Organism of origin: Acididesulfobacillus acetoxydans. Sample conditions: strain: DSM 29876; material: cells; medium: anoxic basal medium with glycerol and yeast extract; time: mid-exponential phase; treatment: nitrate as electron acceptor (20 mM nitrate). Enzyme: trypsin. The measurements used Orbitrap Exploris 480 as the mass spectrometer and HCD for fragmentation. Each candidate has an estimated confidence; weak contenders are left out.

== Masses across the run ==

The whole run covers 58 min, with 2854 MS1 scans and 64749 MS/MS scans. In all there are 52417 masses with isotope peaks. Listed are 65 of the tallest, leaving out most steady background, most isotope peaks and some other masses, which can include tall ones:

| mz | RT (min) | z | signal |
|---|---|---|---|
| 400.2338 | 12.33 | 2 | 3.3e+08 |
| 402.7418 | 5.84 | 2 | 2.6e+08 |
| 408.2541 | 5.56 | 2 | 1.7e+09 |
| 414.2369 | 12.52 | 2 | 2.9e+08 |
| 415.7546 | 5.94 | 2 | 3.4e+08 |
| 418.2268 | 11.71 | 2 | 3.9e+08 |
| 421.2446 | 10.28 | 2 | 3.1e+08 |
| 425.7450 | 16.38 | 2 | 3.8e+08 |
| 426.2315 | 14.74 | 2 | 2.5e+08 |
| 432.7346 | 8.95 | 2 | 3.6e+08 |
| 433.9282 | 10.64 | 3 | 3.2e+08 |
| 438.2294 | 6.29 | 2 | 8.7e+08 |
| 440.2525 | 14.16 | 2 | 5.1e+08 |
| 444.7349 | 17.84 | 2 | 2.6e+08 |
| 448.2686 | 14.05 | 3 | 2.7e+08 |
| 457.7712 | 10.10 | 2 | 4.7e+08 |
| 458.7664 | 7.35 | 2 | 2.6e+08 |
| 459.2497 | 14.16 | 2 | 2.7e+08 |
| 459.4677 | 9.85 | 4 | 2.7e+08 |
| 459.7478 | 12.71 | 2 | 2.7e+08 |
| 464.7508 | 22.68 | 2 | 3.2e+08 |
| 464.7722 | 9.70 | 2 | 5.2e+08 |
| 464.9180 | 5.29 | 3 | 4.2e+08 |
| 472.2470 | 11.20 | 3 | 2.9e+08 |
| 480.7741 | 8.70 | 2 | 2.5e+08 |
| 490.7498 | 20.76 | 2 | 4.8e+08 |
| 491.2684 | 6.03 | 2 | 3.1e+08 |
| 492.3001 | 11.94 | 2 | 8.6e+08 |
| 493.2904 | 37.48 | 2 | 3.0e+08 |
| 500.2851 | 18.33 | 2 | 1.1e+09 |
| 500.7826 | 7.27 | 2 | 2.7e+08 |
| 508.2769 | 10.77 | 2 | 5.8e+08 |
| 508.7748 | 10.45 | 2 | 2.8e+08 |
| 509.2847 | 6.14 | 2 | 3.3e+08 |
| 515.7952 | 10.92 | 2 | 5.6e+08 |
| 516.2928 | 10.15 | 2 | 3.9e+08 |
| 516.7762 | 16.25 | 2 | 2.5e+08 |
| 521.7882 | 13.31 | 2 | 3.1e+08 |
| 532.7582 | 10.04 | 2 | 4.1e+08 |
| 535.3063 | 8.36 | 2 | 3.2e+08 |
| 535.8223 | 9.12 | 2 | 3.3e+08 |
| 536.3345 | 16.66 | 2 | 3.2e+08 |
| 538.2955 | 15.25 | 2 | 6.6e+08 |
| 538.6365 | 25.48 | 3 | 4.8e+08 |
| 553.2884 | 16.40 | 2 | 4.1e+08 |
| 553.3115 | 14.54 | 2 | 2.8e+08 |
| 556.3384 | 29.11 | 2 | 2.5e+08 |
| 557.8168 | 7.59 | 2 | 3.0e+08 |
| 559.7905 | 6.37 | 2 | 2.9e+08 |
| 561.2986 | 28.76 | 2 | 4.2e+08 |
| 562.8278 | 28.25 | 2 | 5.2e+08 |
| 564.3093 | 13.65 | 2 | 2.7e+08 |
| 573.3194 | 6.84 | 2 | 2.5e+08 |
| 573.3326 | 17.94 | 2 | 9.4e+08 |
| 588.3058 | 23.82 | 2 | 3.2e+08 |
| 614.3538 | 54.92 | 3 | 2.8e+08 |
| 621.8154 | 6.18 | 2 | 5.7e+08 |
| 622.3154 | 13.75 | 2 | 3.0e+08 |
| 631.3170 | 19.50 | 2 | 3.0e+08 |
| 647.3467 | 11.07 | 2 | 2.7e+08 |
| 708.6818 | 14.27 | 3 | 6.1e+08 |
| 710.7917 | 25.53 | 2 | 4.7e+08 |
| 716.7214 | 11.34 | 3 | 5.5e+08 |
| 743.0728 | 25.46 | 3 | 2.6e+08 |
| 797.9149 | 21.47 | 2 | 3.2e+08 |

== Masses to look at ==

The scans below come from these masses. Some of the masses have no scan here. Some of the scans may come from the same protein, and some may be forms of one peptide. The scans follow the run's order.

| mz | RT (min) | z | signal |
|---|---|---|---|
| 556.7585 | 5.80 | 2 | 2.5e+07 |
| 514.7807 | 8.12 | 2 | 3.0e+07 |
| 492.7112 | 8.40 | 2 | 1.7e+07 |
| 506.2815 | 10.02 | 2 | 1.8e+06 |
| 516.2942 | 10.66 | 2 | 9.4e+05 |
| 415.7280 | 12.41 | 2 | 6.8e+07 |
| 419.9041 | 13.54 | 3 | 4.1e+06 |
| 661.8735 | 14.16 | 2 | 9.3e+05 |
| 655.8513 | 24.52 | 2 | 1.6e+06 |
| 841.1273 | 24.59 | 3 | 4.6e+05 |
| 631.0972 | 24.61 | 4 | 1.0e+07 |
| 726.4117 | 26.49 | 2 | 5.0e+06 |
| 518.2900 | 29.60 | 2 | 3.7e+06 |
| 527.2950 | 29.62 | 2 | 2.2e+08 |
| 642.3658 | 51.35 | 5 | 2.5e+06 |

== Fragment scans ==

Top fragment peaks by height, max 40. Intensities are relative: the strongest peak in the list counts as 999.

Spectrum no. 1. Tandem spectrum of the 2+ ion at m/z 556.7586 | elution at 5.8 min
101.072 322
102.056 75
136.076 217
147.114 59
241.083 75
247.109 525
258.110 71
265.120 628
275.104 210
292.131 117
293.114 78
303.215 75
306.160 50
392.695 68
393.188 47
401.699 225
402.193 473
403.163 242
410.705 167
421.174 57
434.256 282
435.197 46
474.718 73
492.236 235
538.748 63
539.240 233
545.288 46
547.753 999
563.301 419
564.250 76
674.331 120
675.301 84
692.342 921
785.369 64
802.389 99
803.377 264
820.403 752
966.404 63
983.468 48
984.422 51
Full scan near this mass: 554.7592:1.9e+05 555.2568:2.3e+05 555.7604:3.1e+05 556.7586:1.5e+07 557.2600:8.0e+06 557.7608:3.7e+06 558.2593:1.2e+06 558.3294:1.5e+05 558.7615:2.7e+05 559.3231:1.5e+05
Peptide call: EYQEEMRK, probability 99%
Protein: ATP synthase subunit b (atpF, A0A8S0X330)
Fragment matches: 101.072 [imm Q], 102.056 [a1], 136.076 [imm Y], 147.114 [y1], 258.110 [int(QE)], 265.120 [a2], 275.104 [b2-H2O], 292.131 [int(YQ)], 293.114 [b2], 303.215 [y2], 401.699 [y6-H2O^2+], 402.193 [y6-NH3^2+], 403.163 [b3-H2O], 410.705 [y6^2+], 421.174 [b3], 434.256 [y3], 492.236 [y7^2+], 545.288 [y4-H2O], 547.753 [precursor-H2O^2+], 563.301 [y4], 674.331 [y5-H2O], 692.342 [y5], 802.389 [y6-H2O], 803.377 [y6-NH3], 820.403 [y6], 966.404 [b7], 983.468 [y7]

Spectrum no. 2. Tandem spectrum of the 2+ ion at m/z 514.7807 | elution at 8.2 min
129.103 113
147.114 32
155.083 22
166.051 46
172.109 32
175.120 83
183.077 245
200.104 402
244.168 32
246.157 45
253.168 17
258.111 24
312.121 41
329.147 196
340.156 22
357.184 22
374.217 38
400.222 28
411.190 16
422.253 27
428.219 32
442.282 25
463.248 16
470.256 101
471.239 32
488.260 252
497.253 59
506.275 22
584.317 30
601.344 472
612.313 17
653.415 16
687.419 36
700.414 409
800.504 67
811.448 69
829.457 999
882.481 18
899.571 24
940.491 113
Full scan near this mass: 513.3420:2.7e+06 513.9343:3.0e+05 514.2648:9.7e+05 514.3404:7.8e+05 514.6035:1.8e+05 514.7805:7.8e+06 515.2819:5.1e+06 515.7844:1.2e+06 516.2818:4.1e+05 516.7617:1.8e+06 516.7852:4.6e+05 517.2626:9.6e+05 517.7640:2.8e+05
Peptide call: AQEVLNQAR, probability 99%
Protein: ATP synthase subunit b (atpF, A0A8S0X330)
Fragment matches: 172.109 [a2], 175.120 [y1], 183.077 [b2-NH3], 200.104 [b2], 246.157 [y2], 258.111 [int(QE)], 312.121 [b3-NH3], 329.147 [b3], 374.217 [y3], 400.222 [a4], 411.190 [b4-NH3], 428.219 [b4], 470.256 [y8-H2O^2+], 471.239 [y4-NH3], 488.260 [y4], 584.317 [y5-NH3], 601.344 [y5], 700.414 [y6], 811.448 [y7-H2O], 829.457 [y7], 940.491 [y8-NH3]

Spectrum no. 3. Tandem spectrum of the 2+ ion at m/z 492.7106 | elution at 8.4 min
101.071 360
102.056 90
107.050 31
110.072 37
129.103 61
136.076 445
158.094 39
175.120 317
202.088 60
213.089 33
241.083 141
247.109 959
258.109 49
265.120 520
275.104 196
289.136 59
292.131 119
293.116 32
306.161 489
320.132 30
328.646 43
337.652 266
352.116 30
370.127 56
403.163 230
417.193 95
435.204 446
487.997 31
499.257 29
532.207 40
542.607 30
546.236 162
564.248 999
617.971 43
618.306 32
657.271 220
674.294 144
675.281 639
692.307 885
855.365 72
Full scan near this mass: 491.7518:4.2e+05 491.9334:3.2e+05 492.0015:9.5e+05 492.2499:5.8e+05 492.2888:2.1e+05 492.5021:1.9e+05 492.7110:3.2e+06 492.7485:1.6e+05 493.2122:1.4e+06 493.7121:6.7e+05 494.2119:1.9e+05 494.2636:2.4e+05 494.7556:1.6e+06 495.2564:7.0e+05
Compared with scan 1, the neutral mass is about 128.10 Da lighter. Shared peaks include that scan's b2. Moved by the same mass: that scan's y2 to 175.120 (y1 here), y3 to 306.161 (y2 here), y4 to 435.204 (y3 here), y5 to 564.248 (y4 here), y6 to 692.307 (y5 here).
Peptide call: EYQEEMR, probability 99%
Protein: ATP synthase subunit b (atpF, A0A8S0X330)
Fragment matches: 101.071 [imm Q], 102.056 [a1], 136.076 [imm Y], 158.094 [y1-NH3], 175.120 [y1], 258.109 [int(QE)], 265.120 [a2], 275.104 [b2-H2O], 289.136 [y2-NH3], 292.131 [int(YQ)], 293.116 [b2], 306.161 [y2], 337.652 [y5-H2O^2+], 403.163 [b3-H2O], 417.193 [y3-H2O], 435.204 [y3], 532.207 [b4-H2O], 546.236 [y4-H2O], 564.248 [y4], 674.294 [y5-H2O], 675.281 [y5-NH3], 692.307 [y5], 855.365 [y6]

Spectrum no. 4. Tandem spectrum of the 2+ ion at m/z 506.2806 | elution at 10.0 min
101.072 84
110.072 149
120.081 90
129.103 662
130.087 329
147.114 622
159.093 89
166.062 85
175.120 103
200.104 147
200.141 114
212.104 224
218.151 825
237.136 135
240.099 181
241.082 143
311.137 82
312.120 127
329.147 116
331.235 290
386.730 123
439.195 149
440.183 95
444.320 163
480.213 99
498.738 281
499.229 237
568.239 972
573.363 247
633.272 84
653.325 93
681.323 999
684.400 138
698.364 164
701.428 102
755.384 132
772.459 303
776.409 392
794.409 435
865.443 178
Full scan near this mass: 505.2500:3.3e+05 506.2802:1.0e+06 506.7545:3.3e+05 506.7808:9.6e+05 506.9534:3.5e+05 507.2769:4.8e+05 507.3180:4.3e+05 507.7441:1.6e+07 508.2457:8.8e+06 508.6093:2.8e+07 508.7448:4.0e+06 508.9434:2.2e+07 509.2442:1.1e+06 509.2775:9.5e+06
Peptide call: QE[Dehydrated]AQEIIAK, probability 85%; something else, probability 15%
Protein: ATP synthase subunit b (atpF, A0A8S0X330)
Fragment matches: 101.072 [a1], 129.103 [y1-H2O], 130.087 [y1-NH3], 147.114 [y1], 200.104 [int(AQ)], 200.141 [y2-H2O], 212.104 [a2], 218.151 [y2], 240.099 [b2], 311.137 [b3], 329.147 [int(AQE)], 331.235 [y3], 386.730 [y7^2+], 439.195 [b4], 440.183 [int(E[Dehydrated]AQE)], 444.320 [y4], 568.239 [b5], 573.363 [y5], 653.325 [a6], 681.323 [b6], 684.400 [y6-NH3], 701.428 [y6], 772.459 [y7], 794.409 [b7], 865.443 [b8]

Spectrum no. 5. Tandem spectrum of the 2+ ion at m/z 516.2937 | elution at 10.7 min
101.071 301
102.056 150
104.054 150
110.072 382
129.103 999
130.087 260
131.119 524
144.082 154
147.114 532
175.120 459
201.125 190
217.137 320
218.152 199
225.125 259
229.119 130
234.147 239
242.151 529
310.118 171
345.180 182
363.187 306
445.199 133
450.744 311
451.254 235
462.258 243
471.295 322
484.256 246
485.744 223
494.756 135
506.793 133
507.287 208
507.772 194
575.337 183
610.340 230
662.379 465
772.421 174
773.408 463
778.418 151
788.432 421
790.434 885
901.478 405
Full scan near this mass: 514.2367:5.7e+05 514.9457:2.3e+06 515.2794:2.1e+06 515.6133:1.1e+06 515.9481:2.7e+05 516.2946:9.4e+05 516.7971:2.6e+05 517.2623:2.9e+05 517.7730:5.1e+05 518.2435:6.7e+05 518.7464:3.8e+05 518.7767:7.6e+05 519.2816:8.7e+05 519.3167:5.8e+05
Peptide call: LQQSLVESK, probability 99%
Protein: CobQ/CobB/MinD/ParA nucleotide binding domain protein (DEACI_0223, A0A8S0X144)
Fragment matches: 101.071 [imm Q], 102.056 [imm E], 129.103 [y1-H2O], 130.087 [y1-NH3], 147.114 [y1], 201.125 [int(SL)], 225.125 [b2-NH3], 229.119 [int(VE)], 234.147 [y2], 242.151 [b2], 345.180 [y3-H2O], 363.187 [y3], 450.744 [y8-H2O^2+], 462.258 [y4], 507.287 [precursor-H2O^2+], 507.772 [precursor-NH3^2+], 575.337 [y5], 662.379 [y6], 772.421 [y7-H2O], 773.408 [y7-NH3], 790.434 [y7], 901.478 [y8-NH3]

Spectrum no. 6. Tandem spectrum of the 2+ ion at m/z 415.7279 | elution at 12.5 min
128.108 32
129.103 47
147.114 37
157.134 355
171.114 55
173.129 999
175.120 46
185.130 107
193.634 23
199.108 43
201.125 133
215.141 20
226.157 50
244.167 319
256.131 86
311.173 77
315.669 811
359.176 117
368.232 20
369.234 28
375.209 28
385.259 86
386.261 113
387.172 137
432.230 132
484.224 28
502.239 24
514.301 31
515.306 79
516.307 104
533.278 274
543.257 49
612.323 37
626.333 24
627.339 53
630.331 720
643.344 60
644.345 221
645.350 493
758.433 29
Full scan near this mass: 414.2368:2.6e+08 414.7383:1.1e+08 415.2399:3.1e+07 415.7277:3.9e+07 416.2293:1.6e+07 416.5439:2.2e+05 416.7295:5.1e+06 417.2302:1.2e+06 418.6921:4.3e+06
Peptide call: SIPTGMPK, probability 99%
Protein: CobQ/CobB/MinD/ParA nucleotide binding domain protein (DEACI_0223, A0A8S0X144)
Fragment matches: 129.103 [y1-H2O], 147.114 [y1], 171.114 [int(PT-CO)], 173.129 [a2], 199.108 [int(PT)], 201.125 [b2], 226.157 [y2-H2O], 244.167 [y2], 256.131 [int(PTG)], 315.669 [y6^2+], 375.209 [y3], 387.172 [int(PTGM)], 432.230 [y4], 484.224 [int(PTGMP)], 533.278 [y5], 612.323 [y6-H2O], 630.331 [y6]

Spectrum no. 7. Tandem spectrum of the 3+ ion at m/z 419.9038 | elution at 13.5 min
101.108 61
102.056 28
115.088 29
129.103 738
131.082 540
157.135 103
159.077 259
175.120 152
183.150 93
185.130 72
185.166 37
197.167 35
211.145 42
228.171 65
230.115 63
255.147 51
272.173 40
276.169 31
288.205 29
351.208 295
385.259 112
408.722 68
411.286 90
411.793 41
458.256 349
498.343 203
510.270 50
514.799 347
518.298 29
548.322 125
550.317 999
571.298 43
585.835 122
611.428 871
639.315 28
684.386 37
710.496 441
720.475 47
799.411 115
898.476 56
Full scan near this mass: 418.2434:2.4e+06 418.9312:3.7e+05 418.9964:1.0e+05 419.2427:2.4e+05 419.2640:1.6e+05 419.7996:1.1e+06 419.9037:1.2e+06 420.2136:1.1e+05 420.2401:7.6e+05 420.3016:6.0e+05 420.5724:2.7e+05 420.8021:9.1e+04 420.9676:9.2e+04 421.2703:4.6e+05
Peptide call: SAALVDIQRER, probability 99%
Protein: ATP synthase subunit b (atpF, A0A8S0X330)
Fragment matches: 102.056 [imm E], 131.082 [a2], 157.135 [int(AL-CO)], 159.077 [b2], 175.120 [y1], 185.130 [int(AL)], 230.115 [b3], 351.208 [y5^2+], 408.722 [y6^2+], 458.256 [y7^2+], 514.799 [y8^2+], 550.317 [y9^2+], 571.298 [y4-NH3], 585.835 [y10^2+], 684.386 [y5-NH3], 799.411 [y6-NH3], 898.476 [y7-NH3]
Probably co-isolated: KVLILPR (2+), giving 228.171 [b2], 272.173 [y2], 385.259 [y3], 498.343 [y4], 611.428 [y5], 710.496 [y6]

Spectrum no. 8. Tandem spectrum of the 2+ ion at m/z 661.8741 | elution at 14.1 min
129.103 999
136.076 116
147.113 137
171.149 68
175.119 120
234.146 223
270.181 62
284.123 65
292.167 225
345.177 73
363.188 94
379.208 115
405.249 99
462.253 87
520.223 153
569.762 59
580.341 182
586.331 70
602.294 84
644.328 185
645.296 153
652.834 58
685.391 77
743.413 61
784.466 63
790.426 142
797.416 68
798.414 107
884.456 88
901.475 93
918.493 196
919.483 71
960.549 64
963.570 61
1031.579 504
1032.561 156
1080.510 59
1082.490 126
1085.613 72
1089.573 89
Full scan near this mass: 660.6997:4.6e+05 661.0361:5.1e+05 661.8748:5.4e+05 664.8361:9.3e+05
Against scan 5, the neutral mass is about 291.16 Da heavier. Shared peaks include that scan's y1, y2, y3, y4 and y7.
Peptide call: YKLQQSLVESK, probability 99%
Protein: CobQ/CobB/MinD/ParA nucleotide binding domain protein (DEACI_0223, A0A8S0X144)
Fragment matches: 129.103 [y1-H2O], 136.076 [imm Y], 147.113 [y1], 234.146 [y2], 292.167 [b2], 345.177 [y3-H2O], 363.188 [y3], 405.249 [b3], 462.253 [y4], 580.341 [y10^2+], 644.328 [b5-NH3], 790.426 [y7], 901.475 [y8-NH3], 918.493 [y8], 960.549 [b8], 1031.579 [y9], 1089.573 [b9]

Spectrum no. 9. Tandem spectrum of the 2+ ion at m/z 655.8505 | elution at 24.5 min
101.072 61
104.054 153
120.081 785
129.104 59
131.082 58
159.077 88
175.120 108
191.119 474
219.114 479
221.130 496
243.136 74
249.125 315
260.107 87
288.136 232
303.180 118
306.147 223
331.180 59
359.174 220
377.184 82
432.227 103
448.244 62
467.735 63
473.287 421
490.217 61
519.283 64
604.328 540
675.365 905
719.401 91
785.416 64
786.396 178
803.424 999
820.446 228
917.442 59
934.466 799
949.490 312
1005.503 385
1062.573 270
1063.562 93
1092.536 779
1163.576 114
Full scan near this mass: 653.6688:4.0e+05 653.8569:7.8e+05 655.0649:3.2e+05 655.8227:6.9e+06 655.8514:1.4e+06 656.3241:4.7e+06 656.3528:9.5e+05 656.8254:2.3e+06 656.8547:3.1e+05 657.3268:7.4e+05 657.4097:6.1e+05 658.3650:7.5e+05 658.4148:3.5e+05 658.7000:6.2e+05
Peptide call: TFIETSLATAEK, probability 99%
Protein: ATP synthase subunit b (atpF, A0A8S0X330)
Fragment matches: 120.081 [imm F], 129.104 [y1-H2O], 221.130 [a2], 249.125 [b2], 448.244 [y4], 519.283 [y5], 719.401 [y7], 803.424 [y8-NH3], 820.446 [y8], 949.490 [y9], 1062.573 [y10]
Probably co-isolated: FASAMQAMGIQR (2+), giving 175.120 [y1], 219.114 [b2], 303.180 [y2], 306.147 [b3], 377.184 [b4], 473.287 [y4], 604.328 [y5], 675.365 [y6], 934.466 [y8], 1005.503 [y9], 1092.536 [y10], 1163.576 [y11]

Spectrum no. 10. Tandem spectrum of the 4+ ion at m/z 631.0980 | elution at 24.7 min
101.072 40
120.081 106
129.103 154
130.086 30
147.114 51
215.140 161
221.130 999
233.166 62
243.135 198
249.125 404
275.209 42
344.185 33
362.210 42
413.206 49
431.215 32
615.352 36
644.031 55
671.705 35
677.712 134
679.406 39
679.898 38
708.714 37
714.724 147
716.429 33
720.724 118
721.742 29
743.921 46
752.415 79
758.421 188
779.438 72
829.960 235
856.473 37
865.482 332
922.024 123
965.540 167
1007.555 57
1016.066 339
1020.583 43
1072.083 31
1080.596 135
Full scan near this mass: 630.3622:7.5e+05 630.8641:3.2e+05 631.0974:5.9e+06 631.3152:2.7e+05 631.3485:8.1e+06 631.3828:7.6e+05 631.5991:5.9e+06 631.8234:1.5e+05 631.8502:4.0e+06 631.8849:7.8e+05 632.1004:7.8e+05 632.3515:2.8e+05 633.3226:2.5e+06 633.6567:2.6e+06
Peptide call: TFIETSLATAEKEKQQAEQIKK, probability 99%
Protein: ATP synthase subunit b (atpF, A0A8S0X330)
Fragment matches: 101.072 [imm Q], 120.081 [imm F], 129.103 [y1-H2O], 130.086 [y1-NH3], 147.114 [y1], 215.140 [int(IE-CO)], 221.130 [a2], 243.135 [int(IE)], 249.125 [b2], 275.209 [y2], 344.185 [int(IET)], 362.210 [b3], 431.215 [int(IETS)], 615.352 [y10^2+], 644.031 [y17^3+], 677.712 [y18^3+], 679.406 [y11^2+], 716.429 [y6], 720.724 [y19^3+], 743.921 [y12^2+], 758.421 [y20^3+], 779.438 [y13^2+], 829.960 [y14^2+], 856.473 [y15-H2O^2+], 865.482 [y15^2+], 922.024 [y16^2+], 965.540 [y17^2+], 1007.555 [y18-NH3^2+], 1016.066 [y18^2+], 1072.083 [y19-NH3^2+], 1080.596 [y19^2+]

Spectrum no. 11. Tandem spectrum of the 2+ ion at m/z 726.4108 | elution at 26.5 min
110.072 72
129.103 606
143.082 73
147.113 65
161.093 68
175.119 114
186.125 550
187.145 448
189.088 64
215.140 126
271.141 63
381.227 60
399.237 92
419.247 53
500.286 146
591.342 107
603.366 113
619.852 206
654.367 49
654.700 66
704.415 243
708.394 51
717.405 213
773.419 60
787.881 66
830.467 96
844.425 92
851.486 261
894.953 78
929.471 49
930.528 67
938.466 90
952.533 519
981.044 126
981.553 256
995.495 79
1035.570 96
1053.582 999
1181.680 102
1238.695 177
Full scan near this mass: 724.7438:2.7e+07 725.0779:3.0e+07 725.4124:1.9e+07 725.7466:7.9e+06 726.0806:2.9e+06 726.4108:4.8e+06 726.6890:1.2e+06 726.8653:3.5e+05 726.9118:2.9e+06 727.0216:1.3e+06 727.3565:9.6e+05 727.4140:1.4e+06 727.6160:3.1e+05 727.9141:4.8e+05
Peptide call: GGVGKTTFTALMLR, probability 99%
Protein: CobQ/CobB/MinD/ParA nucleotide binding domain protein (DEACI_0223, A0A8S0X144)
Fragment matches: 175.119 [y1], 186.125 [a3], 271.141 [b4], 381.227 [b5-H2O], 399.237 [b5], 419.247 [y3], 500.286 [b6], 591.342 [y10^2+], 603.366 [y5], 619.852 [y11^2+], 704.415 [y6], 717.405 [precursor-H2O^2+], 851.486 [y7], 952.533 [y8], 1035.570 [y9-H2O], 1053.582 [y9], 1181.680 [y10], 1238.695 [y11]

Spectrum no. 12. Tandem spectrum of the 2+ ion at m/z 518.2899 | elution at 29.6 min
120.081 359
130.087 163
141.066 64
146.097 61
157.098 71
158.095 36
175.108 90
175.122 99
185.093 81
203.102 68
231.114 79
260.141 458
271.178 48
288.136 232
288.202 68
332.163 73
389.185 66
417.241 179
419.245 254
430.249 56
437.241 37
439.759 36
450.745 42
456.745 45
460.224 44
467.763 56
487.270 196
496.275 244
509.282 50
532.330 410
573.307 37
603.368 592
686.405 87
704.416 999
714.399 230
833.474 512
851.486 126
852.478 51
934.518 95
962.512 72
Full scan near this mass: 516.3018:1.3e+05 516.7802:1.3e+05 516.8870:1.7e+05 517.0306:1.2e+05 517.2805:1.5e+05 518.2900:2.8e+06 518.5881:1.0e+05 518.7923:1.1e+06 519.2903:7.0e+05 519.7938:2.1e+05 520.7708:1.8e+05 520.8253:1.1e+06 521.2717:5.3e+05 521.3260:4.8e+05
Peptide call: TTFT[Dehydrated]ALMLR, probability 45%; TT[Dehydrated]FTALMLR, probability 25%; something else, probability 30%
Protein: CobQ/CobB/MinD/ParA nucleotide binding domain protein (DEACI_0223, A0A8S0X144), if the peptide is right
Fragment matches (first sequence): 120.081 [imm F], 158.095 [y1-NH3], 175.108 [a2], 175.122 [y1], 185.093 [b2-H2O], 203.102 [b2], 231.114 [int(FT[Dehydrated])], 271.178 [y2-NH3], 288.202 [y2], 332.163 [b3-H2O], 417.241 [y7^2+], 419.245 [y3], 467.763 [y8^2+], 509.282 [precursor-H2O^2+], 532.330 [y4], 603.368 [y5], 686.405 [y6], 833.474 [y7], 934.518 [y8]

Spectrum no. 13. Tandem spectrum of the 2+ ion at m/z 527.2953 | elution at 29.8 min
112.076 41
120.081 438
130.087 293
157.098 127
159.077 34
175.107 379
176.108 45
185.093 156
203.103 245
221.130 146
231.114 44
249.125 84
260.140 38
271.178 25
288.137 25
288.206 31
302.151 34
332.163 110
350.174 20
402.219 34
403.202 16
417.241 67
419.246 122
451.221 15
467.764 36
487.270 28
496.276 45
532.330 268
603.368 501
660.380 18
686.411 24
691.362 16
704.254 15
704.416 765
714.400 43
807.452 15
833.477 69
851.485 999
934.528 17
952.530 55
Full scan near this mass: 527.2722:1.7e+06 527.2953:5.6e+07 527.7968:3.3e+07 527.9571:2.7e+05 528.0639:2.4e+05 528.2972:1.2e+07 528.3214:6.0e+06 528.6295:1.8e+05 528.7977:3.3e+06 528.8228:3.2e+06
Relative to scan 11, the neutral mass is about 398.23 Da lighter. Recurring here: scan 11's y3, y5, y6, y7 and y8.
Peptide call: TTFTALMLR, probability 99%
Protein: CobQ/CobB/MinD/ParA nucleotide binding domain protein (DEACI_0223, A0A8S0X144)
Fragment matches: 120.081 [imm F], 175.107 [a2], 176.108 [a2 13C], 185.093 [b2-H2O], 203.103 [b2], 221.130 [int(TF-CO)], 231.114 [int(TF-H2O)], 249.125 [int(TF)], 271.178 [y2-NH3], 288.206 [y2], 332.163 [b3-H2O], 350.174 [b3], 402.219 [y3-NH3], 417.241 [y7-H2O^2+], 419.246 [y3], 451.221 [b4], 467.764 [y8-H2O^2+], 532.330 [y4], 603.368 [y5], 686.411 [y6-H2O], 704.416 [y6], 833.477 [y7-H2O], 851.485 [y7], 934.528 [y8-H2O], 952.530 [y8]

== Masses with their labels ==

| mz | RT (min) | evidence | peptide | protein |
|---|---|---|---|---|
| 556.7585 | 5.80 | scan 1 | EYQEEMRK | atpF |
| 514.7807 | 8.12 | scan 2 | AQEVLNQAR | atpF |
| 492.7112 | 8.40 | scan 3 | EYQEEMR | atpF |
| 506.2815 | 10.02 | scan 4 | QE[Dehydrated]AQEIIAK | atpF |
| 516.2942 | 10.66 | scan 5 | LQQSLVESK | CobQ/CobB/MinD/ParA nucleotide binding domain protein (A0A8S0X144) |
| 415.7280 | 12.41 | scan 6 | SIPTGMPK | CobQ/CobB/MinD/ParA nucleotide binding domain protein (A0A8S0X144) |
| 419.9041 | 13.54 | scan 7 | SAALVDIQRER | atpF |
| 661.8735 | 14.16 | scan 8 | YKLQQSLVESK | CobQ/CobB/MinD/ParA nucleotide binding domain protein (A0A8S0X144) |
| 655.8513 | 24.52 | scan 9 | TFIETSLATAEK | atpF |
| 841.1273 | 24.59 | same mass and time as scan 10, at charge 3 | TFIETSLATAEKEKQQAEQIKK | atpF |
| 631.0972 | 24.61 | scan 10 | TFIETSLATAEKEKQQAEQIKK | atpF |
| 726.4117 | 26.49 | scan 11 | GGVGKTTFTALMLR | CobQ/CobB/MinD/ParA nucleotide binding domain protein (A0A8S0X144) |
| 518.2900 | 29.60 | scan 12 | TTFT[Dehydrated]ALMLR (only a guess) | CobQ/CobB/MinD/ParA nucleotide binding domain protein (A0A8S0X144), if the peptide is right |
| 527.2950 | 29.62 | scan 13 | TTFTALMLR | CobQ/CobB/MinD/ParA nucleotide binding domain protein (A0A8S0X144) |
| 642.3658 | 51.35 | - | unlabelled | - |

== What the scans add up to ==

- Scans 1, 2, 3, 4, 7, 9 and 10: 7 peptides of ATP synthase subunit b (atpF, A0A8S0X330). These scans cover residues 40-69, 72-80, 89-97 and 105-115 of its 162 residues.
- Scans 5, 6, 8, 11 and 13: 5 peptides of CobQ/CobB/MinD/ParA nucleotide binding domain protein (DEACI_0223, A0A8S0X144). These scans cover residues 11-24, 70-77 and 83-93 of its 253 residues. Scan 12 may belong here too.